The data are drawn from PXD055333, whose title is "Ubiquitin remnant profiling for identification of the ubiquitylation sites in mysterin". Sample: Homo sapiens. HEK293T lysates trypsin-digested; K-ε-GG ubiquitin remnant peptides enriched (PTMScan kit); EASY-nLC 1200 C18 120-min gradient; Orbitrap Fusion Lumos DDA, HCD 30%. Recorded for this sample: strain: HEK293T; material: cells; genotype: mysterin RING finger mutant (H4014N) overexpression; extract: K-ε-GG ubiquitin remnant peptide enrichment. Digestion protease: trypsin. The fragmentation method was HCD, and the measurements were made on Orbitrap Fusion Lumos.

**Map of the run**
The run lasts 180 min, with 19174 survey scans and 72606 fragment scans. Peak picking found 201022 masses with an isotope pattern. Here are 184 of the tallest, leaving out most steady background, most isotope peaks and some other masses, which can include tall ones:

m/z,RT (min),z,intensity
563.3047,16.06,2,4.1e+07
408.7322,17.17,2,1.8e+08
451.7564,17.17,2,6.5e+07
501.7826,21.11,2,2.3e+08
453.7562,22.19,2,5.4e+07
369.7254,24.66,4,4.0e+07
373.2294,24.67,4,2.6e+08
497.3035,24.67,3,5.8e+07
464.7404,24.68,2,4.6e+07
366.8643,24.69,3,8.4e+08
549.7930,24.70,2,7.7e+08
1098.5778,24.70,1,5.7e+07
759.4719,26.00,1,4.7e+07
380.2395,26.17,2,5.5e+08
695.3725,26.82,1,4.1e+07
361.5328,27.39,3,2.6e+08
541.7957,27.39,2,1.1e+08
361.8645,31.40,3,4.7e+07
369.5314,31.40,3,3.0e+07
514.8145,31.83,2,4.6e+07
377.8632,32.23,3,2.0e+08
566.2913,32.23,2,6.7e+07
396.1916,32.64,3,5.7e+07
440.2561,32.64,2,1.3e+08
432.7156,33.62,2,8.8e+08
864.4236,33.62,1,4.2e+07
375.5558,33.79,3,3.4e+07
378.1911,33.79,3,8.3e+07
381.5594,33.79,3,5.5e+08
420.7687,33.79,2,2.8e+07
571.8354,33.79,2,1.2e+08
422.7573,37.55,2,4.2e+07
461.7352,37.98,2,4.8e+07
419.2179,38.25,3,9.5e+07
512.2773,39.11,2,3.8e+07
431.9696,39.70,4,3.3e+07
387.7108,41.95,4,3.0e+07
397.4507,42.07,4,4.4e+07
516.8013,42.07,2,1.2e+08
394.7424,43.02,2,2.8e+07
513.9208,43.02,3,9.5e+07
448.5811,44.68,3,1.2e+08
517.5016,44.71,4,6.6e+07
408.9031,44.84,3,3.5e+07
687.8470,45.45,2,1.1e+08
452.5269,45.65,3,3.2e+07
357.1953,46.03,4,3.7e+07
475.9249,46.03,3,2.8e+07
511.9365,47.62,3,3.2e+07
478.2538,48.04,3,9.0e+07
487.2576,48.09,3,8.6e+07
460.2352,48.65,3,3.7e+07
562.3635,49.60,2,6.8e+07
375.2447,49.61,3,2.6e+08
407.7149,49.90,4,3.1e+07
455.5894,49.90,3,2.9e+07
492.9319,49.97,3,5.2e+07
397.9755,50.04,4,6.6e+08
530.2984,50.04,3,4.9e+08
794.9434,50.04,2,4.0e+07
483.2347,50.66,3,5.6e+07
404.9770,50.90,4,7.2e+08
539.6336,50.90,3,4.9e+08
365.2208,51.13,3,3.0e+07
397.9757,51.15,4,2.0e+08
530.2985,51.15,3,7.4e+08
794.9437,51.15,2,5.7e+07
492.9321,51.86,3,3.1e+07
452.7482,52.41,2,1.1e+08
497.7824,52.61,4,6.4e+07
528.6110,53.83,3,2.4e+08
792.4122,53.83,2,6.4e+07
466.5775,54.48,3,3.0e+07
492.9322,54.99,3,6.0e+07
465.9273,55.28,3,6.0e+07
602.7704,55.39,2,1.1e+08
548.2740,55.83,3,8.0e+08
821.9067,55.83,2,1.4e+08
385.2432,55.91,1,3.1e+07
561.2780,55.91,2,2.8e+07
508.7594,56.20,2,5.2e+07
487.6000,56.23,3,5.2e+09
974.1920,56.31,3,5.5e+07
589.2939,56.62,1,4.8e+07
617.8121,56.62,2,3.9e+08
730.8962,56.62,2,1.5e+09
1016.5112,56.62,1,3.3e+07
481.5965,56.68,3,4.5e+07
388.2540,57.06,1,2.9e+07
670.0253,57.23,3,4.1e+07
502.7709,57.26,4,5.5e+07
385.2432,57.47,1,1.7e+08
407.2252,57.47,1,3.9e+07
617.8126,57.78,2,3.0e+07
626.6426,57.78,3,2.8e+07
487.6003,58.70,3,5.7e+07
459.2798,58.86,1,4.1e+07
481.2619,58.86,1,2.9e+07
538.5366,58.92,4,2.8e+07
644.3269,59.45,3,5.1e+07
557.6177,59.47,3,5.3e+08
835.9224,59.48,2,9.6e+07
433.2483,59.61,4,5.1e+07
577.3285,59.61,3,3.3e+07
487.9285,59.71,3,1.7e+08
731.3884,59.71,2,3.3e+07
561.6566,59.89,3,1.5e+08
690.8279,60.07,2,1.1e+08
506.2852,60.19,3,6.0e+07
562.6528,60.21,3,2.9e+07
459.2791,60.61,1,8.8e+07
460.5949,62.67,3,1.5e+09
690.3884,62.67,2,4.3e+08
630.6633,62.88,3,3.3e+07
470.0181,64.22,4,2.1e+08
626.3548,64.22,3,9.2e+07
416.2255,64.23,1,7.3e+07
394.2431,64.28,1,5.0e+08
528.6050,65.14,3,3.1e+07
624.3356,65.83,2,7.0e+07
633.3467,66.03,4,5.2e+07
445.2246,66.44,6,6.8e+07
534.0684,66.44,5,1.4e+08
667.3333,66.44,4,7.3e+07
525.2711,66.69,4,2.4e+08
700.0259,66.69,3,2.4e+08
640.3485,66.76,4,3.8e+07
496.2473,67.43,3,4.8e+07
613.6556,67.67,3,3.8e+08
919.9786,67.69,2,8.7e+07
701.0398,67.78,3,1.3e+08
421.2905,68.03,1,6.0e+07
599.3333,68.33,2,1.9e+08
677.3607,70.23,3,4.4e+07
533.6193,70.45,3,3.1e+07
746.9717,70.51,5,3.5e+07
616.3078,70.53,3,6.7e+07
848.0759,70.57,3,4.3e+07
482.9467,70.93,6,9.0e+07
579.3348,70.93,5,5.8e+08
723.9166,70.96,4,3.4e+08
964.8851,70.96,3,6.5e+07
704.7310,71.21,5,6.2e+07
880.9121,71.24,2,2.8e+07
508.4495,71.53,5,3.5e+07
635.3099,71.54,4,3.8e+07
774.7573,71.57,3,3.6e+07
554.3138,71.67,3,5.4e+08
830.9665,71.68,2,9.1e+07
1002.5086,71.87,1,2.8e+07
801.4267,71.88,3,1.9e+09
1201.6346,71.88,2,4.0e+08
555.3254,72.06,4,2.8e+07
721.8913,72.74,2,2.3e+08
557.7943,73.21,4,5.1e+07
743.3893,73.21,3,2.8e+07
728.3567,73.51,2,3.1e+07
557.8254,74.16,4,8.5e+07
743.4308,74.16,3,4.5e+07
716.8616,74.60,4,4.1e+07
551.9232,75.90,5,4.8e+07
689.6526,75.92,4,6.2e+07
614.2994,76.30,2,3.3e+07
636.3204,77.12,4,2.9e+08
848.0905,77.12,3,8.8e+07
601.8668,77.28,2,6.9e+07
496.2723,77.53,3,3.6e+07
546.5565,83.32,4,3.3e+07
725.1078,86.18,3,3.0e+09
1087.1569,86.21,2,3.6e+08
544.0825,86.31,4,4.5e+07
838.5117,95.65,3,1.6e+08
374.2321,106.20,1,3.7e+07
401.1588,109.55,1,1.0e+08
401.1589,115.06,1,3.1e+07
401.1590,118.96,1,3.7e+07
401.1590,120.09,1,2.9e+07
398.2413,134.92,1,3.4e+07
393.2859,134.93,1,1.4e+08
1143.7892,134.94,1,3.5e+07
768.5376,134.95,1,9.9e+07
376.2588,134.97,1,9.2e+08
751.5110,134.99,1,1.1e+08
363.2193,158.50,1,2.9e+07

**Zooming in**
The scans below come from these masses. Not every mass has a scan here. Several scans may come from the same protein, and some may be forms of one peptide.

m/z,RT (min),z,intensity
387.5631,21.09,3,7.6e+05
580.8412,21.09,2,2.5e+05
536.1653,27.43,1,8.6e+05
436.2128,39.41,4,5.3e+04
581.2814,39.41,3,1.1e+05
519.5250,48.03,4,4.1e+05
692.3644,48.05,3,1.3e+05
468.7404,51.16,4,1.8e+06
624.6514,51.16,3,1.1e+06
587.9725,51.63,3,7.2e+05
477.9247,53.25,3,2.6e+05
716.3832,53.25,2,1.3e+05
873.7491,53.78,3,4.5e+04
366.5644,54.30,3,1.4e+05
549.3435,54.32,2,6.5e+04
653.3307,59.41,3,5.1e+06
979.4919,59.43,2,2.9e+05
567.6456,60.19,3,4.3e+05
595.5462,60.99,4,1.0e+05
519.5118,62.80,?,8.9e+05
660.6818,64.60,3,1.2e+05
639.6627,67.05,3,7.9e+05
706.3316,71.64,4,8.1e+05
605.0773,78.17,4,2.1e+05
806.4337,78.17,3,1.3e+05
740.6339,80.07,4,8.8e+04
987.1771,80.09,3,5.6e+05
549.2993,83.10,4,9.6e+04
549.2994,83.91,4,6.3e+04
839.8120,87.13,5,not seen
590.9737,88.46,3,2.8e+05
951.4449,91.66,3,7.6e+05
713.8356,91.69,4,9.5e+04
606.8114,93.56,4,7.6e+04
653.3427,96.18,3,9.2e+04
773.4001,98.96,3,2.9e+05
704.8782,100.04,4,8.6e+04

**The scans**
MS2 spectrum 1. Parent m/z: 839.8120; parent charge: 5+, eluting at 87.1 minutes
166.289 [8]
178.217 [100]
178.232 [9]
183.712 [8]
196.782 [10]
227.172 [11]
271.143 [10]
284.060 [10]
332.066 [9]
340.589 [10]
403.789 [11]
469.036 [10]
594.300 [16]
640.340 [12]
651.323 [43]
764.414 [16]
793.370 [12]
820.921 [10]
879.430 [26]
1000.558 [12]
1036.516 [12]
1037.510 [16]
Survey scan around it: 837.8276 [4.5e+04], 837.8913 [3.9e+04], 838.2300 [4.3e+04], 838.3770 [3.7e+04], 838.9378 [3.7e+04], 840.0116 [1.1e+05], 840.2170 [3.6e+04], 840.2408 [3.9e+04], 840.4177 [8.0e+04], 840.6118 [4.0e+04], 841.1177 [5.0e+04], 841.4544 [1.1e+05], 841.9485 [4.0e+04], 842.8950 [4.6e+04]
Fragment matches: y5 594.300, y6 651.323, y7 764.414, b8 793.370, b14++ 820.921, y8 879.430, b18++ 1036.516
Likeliest peptide: ETHASAPVK(+114.04)MLPTYVC(+57.02)ATPDGTEKGDFLALDLGGTNFR at M+1 (0.35) / ETHASAPVKMLPTYVC(+57.02)ATPDGTEK(+114.04)GDFLALDLGGTNFR at M+1 (0.25) / none of these (0.40)
Same sequence; the site is what is uncertain.

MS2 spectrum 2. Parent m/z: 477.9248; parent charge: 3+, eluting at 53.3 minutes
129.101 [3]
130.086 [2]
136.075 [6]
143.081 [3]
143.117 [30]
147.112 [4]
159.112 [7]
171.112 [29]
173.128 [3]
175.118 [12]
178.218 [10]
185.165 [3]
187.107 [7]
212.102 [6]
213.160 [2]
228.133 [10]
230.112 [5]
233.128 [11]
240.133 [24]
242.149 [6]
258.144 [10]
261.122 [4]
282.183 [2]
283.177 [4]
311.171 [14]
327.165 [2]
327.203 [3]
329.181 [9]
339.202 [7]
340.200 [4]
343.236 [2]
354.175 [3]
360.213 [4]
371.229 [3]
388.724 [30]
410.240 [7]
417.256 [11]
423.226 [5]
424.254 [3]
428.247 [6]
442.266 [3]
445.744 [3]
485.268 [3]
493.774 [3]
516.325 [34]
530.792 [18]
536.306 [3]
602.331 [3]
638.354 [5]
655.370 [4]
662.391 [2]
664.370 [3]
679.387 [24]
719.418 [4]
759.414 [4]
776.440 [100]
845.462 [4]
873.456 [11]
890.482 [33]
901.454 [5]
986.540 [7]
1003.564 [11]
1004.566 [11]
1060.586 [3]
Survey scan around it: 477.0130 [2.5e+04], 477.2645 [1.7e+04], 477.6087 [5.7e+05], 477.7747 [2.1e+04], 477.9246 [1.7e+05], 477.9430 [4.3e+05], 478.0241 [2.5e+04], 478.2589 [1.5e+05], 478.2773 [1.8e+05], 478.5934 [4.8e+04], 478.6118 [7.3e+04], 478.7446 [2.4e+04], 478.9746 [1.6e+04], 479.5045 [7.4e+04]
Fragment matches: y1-H2O 129.101, y1-NH3 130.086, y1 147.112, b3-H2O 240.133, b3 258.144, b4-H2O 354.175, y3 423.226, y8++ 530.792, y4 536.306, y5 664.370, y8 1060.586
Likeliest peptide: GSLNPGK(+114.04)QLFEK (0.90)

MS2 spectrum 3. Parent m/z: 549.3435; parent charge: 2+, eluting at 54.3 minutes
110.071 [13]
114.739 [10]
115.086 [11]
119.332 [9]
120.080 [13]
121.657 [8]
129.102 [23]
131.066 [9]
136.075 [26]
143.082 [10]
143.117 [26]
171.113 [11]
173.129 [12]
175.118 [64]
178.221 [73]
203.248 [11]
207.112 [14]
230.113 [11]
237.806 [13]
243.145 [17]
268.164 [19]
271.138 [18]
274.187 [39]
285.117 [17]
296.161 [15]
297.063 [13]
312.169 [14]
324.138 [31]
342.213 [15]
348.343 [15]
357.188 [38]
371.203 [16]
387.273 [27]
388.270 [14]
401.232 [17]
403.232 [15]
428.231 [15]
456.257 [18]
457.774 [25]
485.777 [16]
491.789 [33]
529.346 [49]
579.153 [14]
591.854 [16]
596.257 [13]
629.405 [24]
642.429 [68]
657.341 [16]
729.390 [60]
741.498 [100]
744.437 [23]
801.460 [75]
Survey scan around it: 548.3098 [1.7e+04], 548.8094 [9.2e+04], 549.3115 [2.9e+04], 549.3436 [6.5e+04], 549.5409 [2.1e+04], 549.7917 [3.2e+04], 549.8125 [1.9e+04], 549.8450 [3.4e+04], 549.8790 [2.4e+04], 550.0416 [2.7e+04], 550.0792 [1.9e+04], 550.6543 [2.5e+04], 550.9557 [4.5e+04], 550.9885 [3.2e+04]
Fragment matches: y1 175.118, b2 357.188, b3 456.257, y5 529.346, y6 642.429, y7 741.498
Likeliest peptide: NK(+114.04)VLAGILR (0.98)

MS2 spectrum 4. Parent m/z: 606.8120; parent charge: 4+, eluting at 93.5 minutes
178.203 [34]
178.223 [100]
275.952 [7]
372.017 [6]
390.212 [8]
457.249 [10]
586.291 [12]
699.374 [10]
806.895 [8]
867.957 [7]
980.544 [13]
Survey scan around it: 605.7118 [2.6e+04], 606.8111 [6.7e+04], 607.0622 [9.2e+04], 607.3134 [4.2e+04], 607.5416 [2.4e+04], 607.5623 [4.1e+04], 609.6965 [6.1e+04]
Fragment matches: b2 390.212, y3 457.249, y4 586.291, y5 699.374, b13++ 806.895, y8 980.544
Likeliest peptide: FK(+114.04)IGDQEFDHLPALLEFYK (0.90)

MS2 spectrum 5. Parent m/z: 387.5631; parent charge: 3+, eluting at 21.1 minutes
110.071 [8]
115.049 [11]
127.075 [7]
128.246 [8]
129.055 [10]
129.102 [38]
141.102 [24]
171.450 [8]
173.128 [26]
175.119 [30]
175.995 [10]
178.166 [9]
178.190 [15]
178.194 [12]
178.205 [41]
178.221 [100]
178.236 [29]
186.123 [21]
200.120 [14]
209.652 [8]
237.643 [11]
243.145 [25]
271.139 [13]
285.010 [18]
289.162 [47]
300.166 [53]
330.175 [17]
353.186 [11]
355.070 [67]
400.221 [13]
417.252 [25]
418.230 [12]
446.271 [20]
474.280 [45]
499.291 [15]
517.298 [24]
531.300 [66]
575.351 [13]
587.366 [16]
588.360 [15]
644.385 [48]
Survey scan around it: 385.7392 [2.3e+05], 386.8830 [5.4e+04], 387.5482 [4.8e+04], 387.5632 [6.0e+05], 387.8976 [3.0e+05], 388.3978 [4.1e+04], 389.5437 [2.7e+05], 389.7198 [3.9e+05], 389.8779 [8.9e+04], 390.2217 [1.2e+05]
Fragment matches: y1 175.119, y2 289.162, b4-H2O 400.221, b4 418.230, b5-H2O 499.291, b5 517.298, y3 531.300, y4 644.385
Likeliest peptide: KTSTVLK(+114.04)NR (0.99)

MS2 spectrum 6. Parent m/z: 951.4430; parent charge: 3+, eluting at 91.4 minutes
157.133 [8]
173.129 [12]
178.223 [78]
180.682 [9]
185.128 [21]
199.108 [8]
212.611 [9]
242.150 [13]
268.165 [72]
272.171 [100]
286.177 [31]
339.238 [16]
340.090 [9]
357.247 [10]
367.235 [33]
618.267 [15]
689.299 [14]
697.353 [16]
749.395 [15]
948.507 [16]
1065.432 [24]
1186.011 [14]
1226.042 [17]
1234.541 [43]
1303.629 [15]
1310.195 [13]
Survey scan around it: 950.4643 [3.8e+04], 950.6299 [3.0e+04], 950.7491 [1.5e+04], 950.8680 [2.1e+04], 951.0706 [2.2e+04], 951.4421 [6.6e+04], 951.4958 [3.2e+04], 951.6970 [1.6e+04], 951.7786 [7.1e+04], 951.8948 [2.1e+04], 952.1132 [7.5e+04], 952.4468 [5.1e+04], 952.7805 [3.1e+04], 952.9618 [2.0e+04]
Fragment matches: a2 157.133, b2 185.128, b3-H2O 268.165, y2 272.171, b3 286.177, b4-H2O 367.235, y5 618.267, y6 689.299, internal PELTQQ 697.353, y9 1065.432, y19++ 1186.011, y20-NH3++ 1226.042, y20++ 1234.541
Likeliest peptide: ALTVPELTQQMFDAK(+114.04)NMMAAC(+57.02)DPR (0.90)

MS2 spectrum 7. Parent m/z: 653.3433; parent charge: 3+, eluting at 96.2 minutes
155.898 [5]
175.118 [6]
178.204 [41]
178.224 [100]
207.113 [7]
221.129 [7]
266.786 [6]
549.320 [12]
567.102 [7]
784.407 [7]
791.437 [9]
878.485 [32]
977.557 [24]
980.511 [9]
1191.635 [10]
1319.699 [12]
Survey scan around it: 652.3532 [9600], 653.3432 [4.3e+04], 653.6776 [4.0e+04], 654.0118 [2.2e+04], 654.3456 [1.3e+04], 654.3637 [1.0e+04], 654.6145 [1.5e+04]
Fragment matches: y1 175.118, y4 549.320, y13++ 784.407, y5 791.437, y6 878.485, y7 977.557, y9 1191.635, y11 1319.699
Likeliest peptide: GVSFTFGADVVSK(+114.04)FLNR (0.99)

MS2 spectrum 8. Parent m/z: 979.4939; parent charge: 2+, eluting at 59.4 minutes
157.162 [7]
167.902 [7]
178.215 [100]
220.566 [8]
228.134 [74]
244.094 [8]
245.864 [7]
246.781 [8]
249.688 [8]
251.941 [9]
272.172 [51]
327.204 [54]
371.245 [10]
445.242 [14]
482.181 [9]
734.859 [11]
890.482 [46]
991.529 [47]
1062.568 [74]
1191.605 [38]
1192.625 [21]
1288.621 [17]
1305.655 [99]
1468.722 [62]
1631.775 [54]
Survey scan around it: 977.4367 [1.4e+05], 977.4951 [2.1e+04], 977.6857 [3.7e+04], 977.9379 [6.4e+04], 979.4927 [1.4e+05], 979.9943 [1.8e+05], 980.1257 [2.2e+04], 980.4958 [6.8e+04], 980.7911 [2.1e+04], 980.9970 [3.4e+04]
Fragment matches: b2 228.134, internal NE 244.094, y2 272.172, b3 327.204, y3 371.245, y12++ 734.859, y7 890.482, y8 991.529, y9 1062.568, y10 1191.605, y11-NH3 1288.621, y11 1305.655, y12 1468.722, y13 1631.775
Likeliest peptide: INVYYNEATGGK(+114.04)YVPR (0.99)

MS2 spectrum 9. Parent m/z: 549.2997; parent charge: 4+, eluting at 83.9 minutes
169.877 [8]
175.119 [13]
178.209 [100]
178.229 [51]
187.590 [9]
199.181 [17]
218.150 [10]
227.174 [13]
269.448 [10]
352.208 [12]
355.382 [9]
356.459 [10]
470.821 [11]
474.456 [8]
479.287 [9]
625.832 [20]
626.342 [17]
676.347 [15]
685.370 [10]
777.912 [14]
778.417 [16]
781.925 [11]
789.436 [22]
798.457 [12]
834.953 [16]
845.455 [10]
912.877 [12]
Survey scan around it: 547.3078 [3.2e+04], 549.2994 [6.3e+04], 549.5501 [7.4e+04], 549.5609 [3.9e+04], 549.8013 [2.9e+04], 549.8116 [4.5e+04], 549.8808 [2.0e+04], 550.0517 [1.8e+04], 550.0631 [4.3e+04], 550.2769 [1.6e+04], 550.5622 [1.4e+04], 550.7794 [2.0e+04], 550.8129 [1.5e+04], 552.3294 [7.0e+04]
Fragment matches: y2 218.150, y11++ 625.832, y6 676.347, y7 789.436, b6 845.455
Likeliest peptide: LK(+114.04)DLFNVDAFKLESLEAK (0.85) / LKDLFNVDAFK(+114.04)LESLEAK (0.05)
Same sequence; the site is what is uncertain.

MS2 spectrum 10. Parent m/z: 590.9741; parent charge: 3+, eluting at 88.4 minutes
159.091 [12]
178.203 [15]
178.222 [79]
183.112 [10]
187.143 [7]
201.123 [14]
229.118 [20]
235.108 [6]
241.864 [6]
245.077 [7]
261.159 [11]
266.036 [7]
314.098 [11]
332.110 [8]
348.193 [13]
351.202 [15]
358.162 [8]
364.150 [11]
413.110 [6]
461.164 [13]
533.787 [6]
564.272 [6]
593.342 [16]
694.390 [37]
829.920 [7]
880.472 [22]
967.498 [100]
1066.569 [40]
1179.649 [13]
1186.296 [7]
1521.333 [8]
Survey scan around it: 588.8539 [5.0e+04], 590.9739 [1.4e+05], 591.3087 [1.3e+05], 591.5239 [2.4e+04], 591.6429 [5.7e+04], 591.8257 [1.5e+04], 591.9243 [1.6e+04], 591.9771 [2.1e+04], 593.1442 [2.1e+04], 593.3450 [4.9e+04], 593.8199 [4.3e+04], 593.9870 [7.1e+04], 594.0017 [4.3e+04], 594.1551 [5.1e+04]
Fragment matches: immonium W 159.091, a2 201.123, b2 229.118, internal SF 235.108, internal DE 245.077, internal FL 261.159, internal DES-H2O 314.098, internal DES 332.110, internal SFL 348.193, y3 351.202, b3 358.162, internal ESF 364.150, y8++ 533.787, y4 593.342, y5 694.390, y6 880.472, y7 967.498, y8 1066.569, y9 1179.649
Likeliest peptide: LDESFLVSWTK(+114.04)GFK (0.99)

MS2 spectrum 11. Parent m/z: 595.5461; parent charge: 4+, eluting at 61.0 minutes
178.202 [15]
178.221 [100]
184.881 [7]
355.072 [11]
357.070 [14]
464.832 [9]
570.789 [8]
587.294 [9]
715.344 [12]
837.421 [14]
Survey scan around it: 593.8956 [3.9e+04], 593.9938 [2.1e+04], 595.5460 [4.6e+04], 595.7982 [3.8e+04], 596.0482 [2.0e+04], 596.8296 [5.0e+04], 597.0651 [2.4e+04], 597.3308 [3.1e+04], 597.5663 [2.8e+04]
Fragment matches: b5 587.294, b6 715.344, y6 837.421
Likeliest peptide: RPDFAQQQAMQQLTFDGK(+114.04)R (0.60) / none of these (0.40)

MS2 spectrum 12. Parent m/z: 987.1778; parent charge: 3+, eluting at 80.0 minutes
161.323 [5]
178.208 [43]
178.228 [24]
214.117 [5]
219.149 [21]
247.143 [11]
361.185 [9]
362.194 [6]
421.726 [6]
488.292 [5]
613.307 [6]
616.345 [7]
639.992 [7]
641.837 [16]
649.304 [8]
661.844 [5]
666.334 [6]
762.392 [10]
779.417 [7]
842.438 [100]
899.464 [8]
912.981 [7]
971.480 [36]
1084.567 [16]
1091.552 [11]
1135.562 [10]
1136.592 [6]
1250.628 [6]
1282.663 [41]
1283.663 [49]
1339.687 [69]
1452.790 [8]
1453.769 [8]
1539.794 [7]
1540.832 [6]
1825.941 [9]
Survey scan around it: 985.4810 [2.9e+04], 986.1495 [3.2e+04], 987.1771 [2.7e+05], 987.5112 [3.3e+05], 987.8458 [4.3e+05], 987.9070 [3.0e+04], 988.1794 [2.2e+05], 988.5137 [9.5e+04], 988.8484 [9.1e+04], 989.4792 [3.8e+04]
Fragment matches: internal VN 214.117, a2 219.149, b2 247.143, b3 361.185, y7++ 421.726, y5 616.345, y11++ 641.837, b6-NH3 649.304, y12-NH3++ 661.844, b6 666.334, b7-NH3 762.392, b7 779.417, y7 842.438, y17++ 912.981, y8 971.480, y9 1084.567, y11 1282.663, y11 iso1 1283.663, y12 1339.687, y13 1452.790, y14 1539.794
Likeliest peptide: FVNTGFIK(+114.04)NPSTSLGPTLEPEEVVNR (0.99)

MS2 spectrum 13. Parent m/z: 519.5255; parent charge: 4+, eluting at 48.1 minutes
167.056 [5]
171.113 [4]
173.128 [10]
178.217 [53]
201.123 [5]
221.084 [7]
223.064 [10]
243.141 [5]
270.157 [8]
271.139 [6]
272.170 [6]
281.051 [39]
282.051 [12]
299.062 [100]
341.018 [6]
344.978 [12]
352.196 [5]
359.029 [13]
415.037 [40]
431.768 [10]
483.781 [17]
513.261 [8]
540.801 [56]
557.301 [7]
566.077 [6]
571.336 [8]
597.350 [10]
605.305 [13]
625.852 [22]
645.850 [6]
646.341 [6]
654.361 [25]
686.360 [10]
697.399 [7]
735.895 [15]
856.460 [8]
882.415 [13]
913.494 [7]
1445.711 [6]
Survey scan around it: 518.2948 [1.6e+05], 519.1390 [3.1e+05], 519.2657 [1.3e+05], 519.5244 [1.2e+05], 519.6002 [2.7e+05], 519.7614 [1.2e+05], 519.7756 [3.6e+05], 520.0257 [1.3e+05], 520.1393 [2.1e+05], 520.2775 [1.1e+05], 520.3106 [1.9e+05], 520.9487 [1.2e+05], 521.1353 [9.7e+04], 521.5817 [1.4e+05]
Fragment matches: y2 272.170, y3-NH3 352.196, y9++ 483.781, y10++ 540.801, y11++ 597.350, b4 605.305, y12++ 625.852, y13-NH3++ 645.850, y13++ 654.361, y14++ 735.895, b7 882.415
Likeliest peptide: AK(+114.04)YQYGGLNSGRPVTPPR (0.90)

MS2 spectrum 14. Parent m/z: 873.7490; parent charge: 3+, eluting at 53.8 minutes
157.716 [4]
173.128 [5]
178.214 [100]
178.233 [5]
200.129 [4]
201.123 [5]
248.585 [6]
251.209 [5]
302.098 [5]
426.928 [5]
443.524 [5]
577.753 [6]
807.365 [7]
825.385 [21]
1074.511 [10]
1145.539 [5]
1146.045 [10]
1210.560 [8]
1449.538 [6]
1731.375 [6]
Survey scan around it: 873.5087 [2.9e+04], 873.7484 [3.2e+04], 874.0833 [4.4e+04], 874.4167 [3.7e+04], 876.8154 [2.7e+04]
Fragment matches: a2 173.128, b2 201.123, y16++ 1074.511, y18++ 1145.539, y18++ iso1 1146.045
Likeliest peptide: SLEAASEKYSEK(+114.04)EDKYEEEIK (0.20) / SLEAASEKYSEKEDK(+114.04)YEEEIK (0.20) / SLEAASEK(+114.04)YSEKEDKYEEEIK (0.20) / none of these (0.40)
Same sequence; the site is what is uncertain.

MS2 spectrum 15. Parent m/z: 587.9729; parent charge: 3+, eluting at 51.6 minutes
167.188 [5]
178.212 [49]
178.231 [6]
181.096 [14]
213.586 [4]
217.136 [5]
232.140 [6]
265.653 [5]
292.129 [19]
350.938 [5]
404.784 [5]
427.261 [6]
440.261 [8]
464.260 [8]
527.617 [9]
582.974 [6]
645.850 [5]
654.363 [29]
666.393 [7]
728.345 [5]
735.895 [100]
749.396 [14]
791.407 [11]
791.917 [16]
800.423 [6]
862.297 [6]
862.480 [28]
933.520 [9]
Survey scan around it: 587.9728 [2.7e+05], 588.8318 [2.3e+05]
Relative to scan 13, this peptide measures about 313.18 Da lighter. Recurring here: that scan's y13++ and y14++. Moved by the same mass: scan 13's b4 to 292.129 (b2 here).
Fragment matches: b2 292.129, y8++ 440.261, y13-NH3++ 645.850, y13++ 654.363, y6 666.393, y14++ 735.895, y15-NH3++ 791.407
Likeliest peptide: YQYGGLNSGRPVTPPR (0.90)

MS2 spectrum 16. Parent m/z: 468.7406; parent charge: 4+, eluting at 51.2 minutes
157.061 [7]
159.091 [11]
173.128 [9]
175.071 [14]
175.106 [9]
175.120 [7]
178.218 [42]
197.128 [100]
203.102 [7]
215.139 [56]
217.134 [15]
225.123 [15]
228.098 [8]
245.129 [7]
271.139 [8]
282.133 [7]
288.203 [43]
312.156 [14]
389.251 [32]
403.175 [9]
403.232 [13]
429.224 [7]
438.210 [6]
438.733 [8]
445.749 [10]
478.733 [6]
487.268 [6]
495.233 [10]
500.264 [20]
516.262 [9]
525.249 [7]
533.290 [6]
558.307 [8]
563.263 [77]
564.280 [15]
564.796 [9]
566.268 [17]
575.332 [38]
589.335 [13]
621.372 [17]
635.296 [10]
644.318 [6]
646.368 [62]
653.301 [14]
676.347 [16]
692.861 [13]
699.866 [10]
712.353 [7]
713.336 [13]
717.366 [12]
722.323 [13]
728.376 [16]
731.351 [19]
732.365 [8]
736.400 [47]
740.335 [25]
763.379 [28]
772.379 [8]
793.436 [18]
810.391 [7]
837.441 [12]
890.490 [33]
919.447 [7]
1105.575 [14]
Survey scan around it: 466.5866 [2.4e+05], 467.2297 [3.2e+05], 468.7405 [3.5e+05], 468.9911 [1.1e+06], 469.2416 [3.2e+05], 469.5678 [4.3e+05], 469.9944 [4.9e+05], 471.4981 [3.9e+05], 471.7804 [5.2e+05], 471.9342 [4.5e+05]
Fragment matches: immonium W 159.091, a2 215.139, b2-H2O 225.123, b3-H2O 312.156, y2 389.251, y6++ 445.749, internal AWK(+114.04) 500.264, y3-NH3 558.307, y3 575.332, y4 646.368, y11++ 692.861, y12++ 728.376, y13-NH3++ 763.379, y5 793.436, y6 890.490, y8 1105.575
Likeliest peptide: EISSAAAHSQPFAWK(+114.04)K (0.95)

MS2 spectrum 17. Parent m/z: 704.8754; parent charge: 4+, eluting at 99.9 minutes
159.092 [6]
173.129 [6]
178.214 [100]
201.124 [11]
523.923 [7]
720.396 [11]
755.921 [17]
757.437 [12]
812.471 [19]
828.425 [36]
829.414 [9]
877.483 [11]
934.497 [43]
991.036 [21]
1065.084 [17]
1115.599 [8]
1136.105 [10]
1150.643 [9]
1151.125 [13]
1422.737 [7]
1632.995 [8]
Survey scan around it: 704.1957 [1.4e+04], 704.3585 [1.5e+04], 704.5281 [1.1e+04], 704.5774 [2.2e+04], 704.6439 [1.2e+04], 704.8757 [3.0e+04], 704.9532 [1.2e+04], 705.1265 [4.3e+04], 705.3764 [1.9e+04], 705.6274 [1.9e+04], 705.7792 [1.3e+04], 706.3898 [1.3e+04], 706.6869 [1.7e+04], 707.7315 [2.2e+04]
Fragment matches: y11++ 720.396, y12++ 755.921, y13++ 812.471, y7 828.425, y15++ 934.497, y16++ 991.036
Likeliest peptide: TSQTVATFLDELAQK(+114.04)LKPLGEQER (0.45) / TSQTVATFLDELAQKLK(+114.04)PLGEQER (0.45)
Same sequence; the site is what is uncertain.

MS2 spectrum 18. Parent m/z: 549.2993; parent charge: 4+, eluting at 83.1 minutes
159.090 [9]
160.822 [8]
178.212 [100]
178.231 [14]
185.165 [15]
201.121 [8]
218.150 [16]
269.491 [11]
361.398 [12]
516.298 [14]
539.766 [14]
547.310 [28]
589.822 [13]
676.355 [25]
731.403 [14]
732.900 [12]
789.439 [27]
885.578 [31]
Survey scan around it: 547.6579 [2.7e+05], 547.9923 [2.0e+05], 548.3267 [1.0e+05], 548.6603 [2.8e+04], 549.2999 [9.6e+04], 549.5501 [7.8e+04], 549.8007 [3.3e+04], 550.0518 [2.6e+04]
The same precursor as scan 9. A modification may sit on another residue here, which would move the fragments between the two sites. The peaks in common include that scan's y2, y6 and y7.
Fragment matches: y2-NH3 201.121, y2 218.150, y8++ 516.298, y5 547.310, y9++ 589.822, y6 676.355, b6 731.403, y7 789.439
Likeliest peptide: LKDLFNVDAFK(+114.04)LESLEAK (0.85) / none of these (0.15)

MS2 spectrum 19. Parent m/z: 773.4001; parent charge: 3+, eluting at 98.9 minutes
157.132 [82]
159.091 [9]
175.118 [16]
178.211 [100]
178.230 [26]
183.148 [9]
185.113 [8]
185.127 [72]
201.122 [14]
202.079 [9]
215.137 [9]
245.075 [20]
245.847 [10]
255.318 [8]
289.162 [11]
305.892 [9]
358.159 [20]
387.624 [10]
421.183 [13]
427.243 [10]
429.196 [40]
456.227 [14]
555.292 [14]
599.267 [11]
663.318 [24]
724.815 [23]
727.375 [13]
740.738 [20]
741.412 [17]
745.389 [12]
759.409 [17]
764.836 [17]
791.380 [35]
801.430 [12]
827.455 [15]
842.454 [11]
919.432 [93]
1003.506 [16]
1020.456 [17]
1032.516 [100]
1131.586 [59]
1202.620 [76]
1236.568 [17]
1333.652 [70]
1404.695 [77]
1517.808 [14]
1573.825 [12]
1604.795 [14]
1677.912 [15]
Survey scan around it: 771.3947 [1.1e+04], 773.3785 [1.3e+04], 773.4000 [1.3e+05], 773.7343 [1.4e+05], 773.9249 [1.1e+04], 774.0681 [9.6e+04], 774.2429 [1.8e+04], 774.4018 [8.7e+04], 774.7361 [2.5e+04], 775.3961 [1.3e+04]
Fragment matches: a2 157.132, y1 175.118, b2 185.127, internal SI 201.122, internal IT 215.137, internal ED 245.075, internal LED 358.159, y3 421.183, b4 429.196, y4 663.318, y5 791.380, y6 919.432, y7 1032.516, y8 1131.586, y9 1202.620, y10 1333.652, y11 1404.695, y13 1604.795
Likeliest peptide: ALEDITASIAMAVIQQK(+114.04)MDR (0.99)

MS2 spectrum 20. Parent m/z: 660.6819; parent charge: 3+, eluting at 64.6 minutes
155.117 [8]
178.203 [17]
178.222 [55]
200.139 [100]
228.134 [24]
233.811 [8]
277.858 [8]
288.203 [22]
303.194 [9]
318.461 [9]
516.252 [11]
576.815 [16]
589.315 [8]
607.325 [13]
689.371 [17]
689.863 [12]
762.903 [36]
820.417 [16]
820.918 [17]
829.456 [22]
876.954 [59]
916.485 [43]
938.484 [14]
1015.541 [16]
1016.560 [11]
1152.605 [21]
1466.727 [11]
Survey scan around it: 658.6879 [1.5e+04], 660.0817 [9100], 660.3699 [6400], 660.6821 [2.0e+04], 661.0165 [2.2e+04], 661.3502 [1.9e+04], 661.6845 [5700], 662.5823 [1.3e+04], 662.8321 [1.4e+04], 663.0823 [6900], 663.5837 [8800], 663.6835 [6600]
Fragment matches: a2 200.139, b2 228.134, y2 288.203, y9++ 576.815, y11++ 689.371, y12++ 762.903, y13++ 820.417, y13++ iso1 820.918, y6 829.456, y14++ 876.954, y7 916.485, y8 1015.541, y9 1152.605
Likeliest peptide: NILDFPQHVSPSK(+114.04)DIR (0.99)

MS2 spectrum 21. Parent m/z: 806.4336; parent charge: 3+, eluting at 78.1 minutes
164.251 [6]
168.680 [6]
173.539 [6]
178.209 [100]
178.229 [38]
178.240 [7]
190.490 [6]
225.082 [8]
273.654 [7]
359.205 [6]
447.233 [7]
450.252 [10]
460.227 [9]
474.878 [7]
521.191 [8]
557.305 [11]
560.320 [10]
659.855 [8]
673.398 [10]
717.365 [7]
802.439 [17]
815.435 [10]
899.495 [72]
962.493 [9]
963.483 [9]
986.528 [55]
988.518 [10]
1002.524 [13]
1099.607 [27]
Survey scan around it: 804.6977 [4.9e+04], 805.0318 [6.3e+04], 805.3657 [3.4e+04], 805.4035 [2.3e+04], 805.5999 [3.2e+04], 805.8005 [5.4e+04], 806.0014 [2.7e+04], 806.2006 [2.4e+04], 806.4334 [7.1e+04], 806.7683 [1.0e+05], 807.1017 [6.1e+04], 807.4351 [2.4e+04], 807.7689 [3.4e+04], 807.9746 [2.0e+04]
Fragment matches: y4 447.233, y8++ 450.252, b4 460.227, y5 560.320, b11++ 659.855, y6 673.398, y7 802.439, b7 815.435, y8 899.495, b8 962.493, y9 986.528, y10 1099.607
Likeliest peptide: MAKEELLFGGK(+114.04)LSPELLNTGR (0.98)

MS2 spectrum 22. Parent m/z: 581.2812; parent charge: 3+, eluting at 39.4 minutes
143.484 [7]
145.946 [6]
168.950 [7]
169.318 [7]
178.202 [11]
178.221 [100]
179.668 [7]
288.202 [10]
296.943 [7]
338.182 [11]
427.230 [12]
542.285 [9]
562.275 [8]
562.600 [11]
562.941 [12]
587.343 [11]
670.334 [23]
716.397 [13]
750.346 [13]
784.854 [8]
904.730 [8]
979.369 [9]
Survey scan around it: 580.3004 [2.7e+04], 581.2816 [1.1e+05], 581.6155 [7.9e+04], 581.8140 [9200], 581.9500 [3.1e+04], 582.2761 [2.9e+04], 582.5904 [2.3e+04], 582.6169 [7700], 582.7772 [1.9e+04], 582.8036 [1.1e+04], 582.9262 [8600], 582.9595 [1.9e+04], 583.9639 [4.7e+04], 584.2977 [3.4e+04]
Fragment matches: y2 288.202, y7++ 427.230, y5 587.343, y12++ 670.334, y6 716.397, y13++ 750.346
Likeliest peptide: K(+114.04)C(+57.02)GAETQHEGLELR (0.90)

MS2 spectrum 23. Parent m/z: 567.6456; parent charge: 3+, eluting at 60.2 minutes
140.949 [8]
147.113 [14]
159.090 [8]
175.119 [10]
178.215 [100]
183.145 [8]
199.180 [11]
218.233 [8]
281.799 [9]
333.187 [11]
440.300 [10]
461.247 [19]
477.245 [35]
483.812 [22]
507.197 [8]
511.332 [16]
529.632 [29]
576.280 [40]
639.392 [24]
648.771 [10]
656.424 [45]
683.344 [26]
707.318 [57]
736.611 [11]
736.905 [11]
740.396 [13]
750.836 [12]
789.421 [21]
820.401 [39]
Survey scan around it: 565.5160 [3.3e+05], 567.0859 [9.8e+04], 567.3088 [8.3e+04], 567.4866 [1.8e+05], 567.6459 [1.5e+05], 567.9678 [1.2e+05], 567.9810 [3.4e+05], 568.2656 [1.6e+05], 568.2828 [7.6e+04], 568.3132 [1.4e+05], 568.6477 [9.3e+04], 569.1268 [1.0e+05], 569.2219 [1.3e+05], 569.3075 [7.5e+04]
Fragment matches: y1 175.119, y3 333.187, b4 440.300, y4 461.247, b5 511.332, y5 576.280, b6 639.392, y6 707.318, y7 820.401
Likeliest peptide: RLGLAQK(+114.04)LMDQASR (0.99)

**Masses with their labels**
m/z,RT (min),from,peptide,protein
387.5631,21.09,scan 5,KTSTVLK(+114.04)NR,GEMIN4
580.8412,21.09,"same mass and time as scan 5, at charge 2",KTSTVLK(+114.04)NR,GEMIN4
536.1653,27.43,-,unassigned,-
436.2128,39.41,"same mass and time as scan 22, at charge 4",K(+114.04)C(+57.02)GAETQHEGLELR,PREB
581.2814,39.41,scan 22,K(+114.04)C(+57.02)GAETQHEGLELR,PREB
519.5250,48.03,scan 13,AK(+114.04)YQYGGLNSGRPVTPPR,PPP1CB
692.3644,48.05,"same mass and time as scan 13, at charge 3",AK(+114.04)YQYGGLNSGRPVTPPR,PPP1CB
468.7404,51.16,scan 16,EISSAAAHSQPFAWK(+114.04)K,GEMIN4
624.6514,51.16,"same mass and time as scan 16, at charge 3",EISSAAAHSQPFAWK(+114.04)K,GEMIN4
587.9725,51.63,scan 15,YQYGGLNSGRPVTPPR,PPP1CB
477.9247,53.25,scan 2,GSLNPGK(+114.04)QLFEK,HK2 (or a close relative)
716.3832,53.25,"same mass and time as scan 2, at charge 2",GSLNPGK(+114.04)QLFEK,HK2 (or a close relative)
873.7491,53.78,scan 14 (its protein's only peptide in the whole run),SLEAASEKYSEK(+114.04)EDKYEEEIK (only a guess),"TPM4, if the peptide is right (rests on one peptide)"
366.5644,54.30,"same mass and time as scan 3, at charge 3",NK(+114.04)VLAGILR,GEMIN4
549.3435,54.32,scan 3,NK(+114.04)VLAGILR,GEMIN4
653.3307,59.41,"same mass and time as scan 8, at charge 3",INVYYNEATGGK(+114.04)YVPR,TUBB4B
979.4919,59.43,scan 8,INVYYNEATGGK(+114.04)YVPR,TUBB4B
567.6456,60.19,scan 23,RLGLAQK(+114.04)LMDQASR,NAA10 (or a close relative)
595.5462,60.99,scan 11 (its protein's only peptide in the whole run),RPDFAQQQAMQQLTFDGK(+114.04)R (uncertain),"WDR33, if the peptide is right (rests on one peptide)"
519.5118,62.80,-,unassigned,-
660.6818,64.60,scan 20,NILDFPQHVSPSK(+114.04)DIR,THOP1
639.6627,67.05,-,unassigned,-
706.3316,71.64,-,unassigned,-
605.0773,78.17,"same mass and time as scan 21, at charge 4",MAKEELLFGGK(+114.04)LSPELLNTGR,HK2
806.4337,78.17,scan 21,MAKEELLFGGK(+114.04)LSPELLNTGR,HK2
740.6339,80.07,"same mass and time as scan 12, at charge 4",FVNTGFIK(+114.04)NPSTSLGPTLEPEEVVNR,HSD17B11
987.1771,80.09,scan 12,FVNTGFIK(+114.04)NPSTSLGPTLEPEEVVNR,HSD17B11
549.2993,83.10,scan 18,LKDLFNVDAFK(+114.04)LESLEAK,NDC80
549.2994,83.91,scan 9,LK(+114.04)DLFNVDAFKLESLEAK (site uncertain),NDC80
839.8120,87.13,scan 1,ETHASAPVK(+114.04)MLPTYVC(+57.02)ATPDGTEKGDFLALDLGGTNFR at M+1 (only a guess),"HK2, if the peptide is right"
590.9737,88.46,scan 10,LDESFLVSWTK(+114.04)GFK,HK2
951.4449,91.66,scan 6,ALTVPELTQQMFDAK(+114.04)NMMAAC(+57.02)DPR,TUBB4B (or a close relative)
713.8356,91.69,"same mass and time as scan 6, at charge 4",ALTVPELTQQMFDAK(+114.04)NMMAAC(+57.02)DPR,TUBB4B (or a close relative)
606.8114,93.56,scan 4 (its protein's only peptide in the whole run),FK(+114.04)IGDQEFDHLPALLEFYK,CRKL (rests on one peptide)
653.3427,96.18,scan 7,GVSFTFGADVVSK(+114.04)FLNR,PPP1CB
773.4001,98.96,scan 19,ALEDITASIAMAVIQQK(+114.04)MDR,GEMIN4
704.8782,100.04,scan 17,TSQTVATFLDELAQK(+114.04)LKPLGEQER (site uncertain),THOP1

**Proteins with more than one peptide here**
- Scans 2, 10 and 21: 3 peptides of Hexokinase-2 (HK2, P52789). These scans cover residues 163-176, 284-295 and 313-333 of its 917 residues. 1 of the peptides could also come from a close relative. Scan 1 may belong here too.
- Scans 3, 5, 16 and 19: 4 peptides of Gem-associated protein 4 (GEMIN4, P57678). These scans cover residues 52-67, 389-417 and 496-504 of its 1058 residues.
- Scans 6 and 8: 2 peptides of Tubulin beta-4B chain (TUBB4B, P68371). These scans cover residues 47-62 and 283-306 of its 445 residues. 1 of the peptides could also come from a close relative.
- Scans 7, 13 and 15: 3 peptides of Serine/threonine-protein phosphatase PP1-beta catalytic subunit (PPP1CB, P62140). These scans cover residues 221-237 and 302-319 of its 327 residues.
- Scans 17 and 20: 2 peptides of Thimet oligopeptidase (THOP1, P52888). These scans cover residues 80-95 and 287-310 of its 689 residues.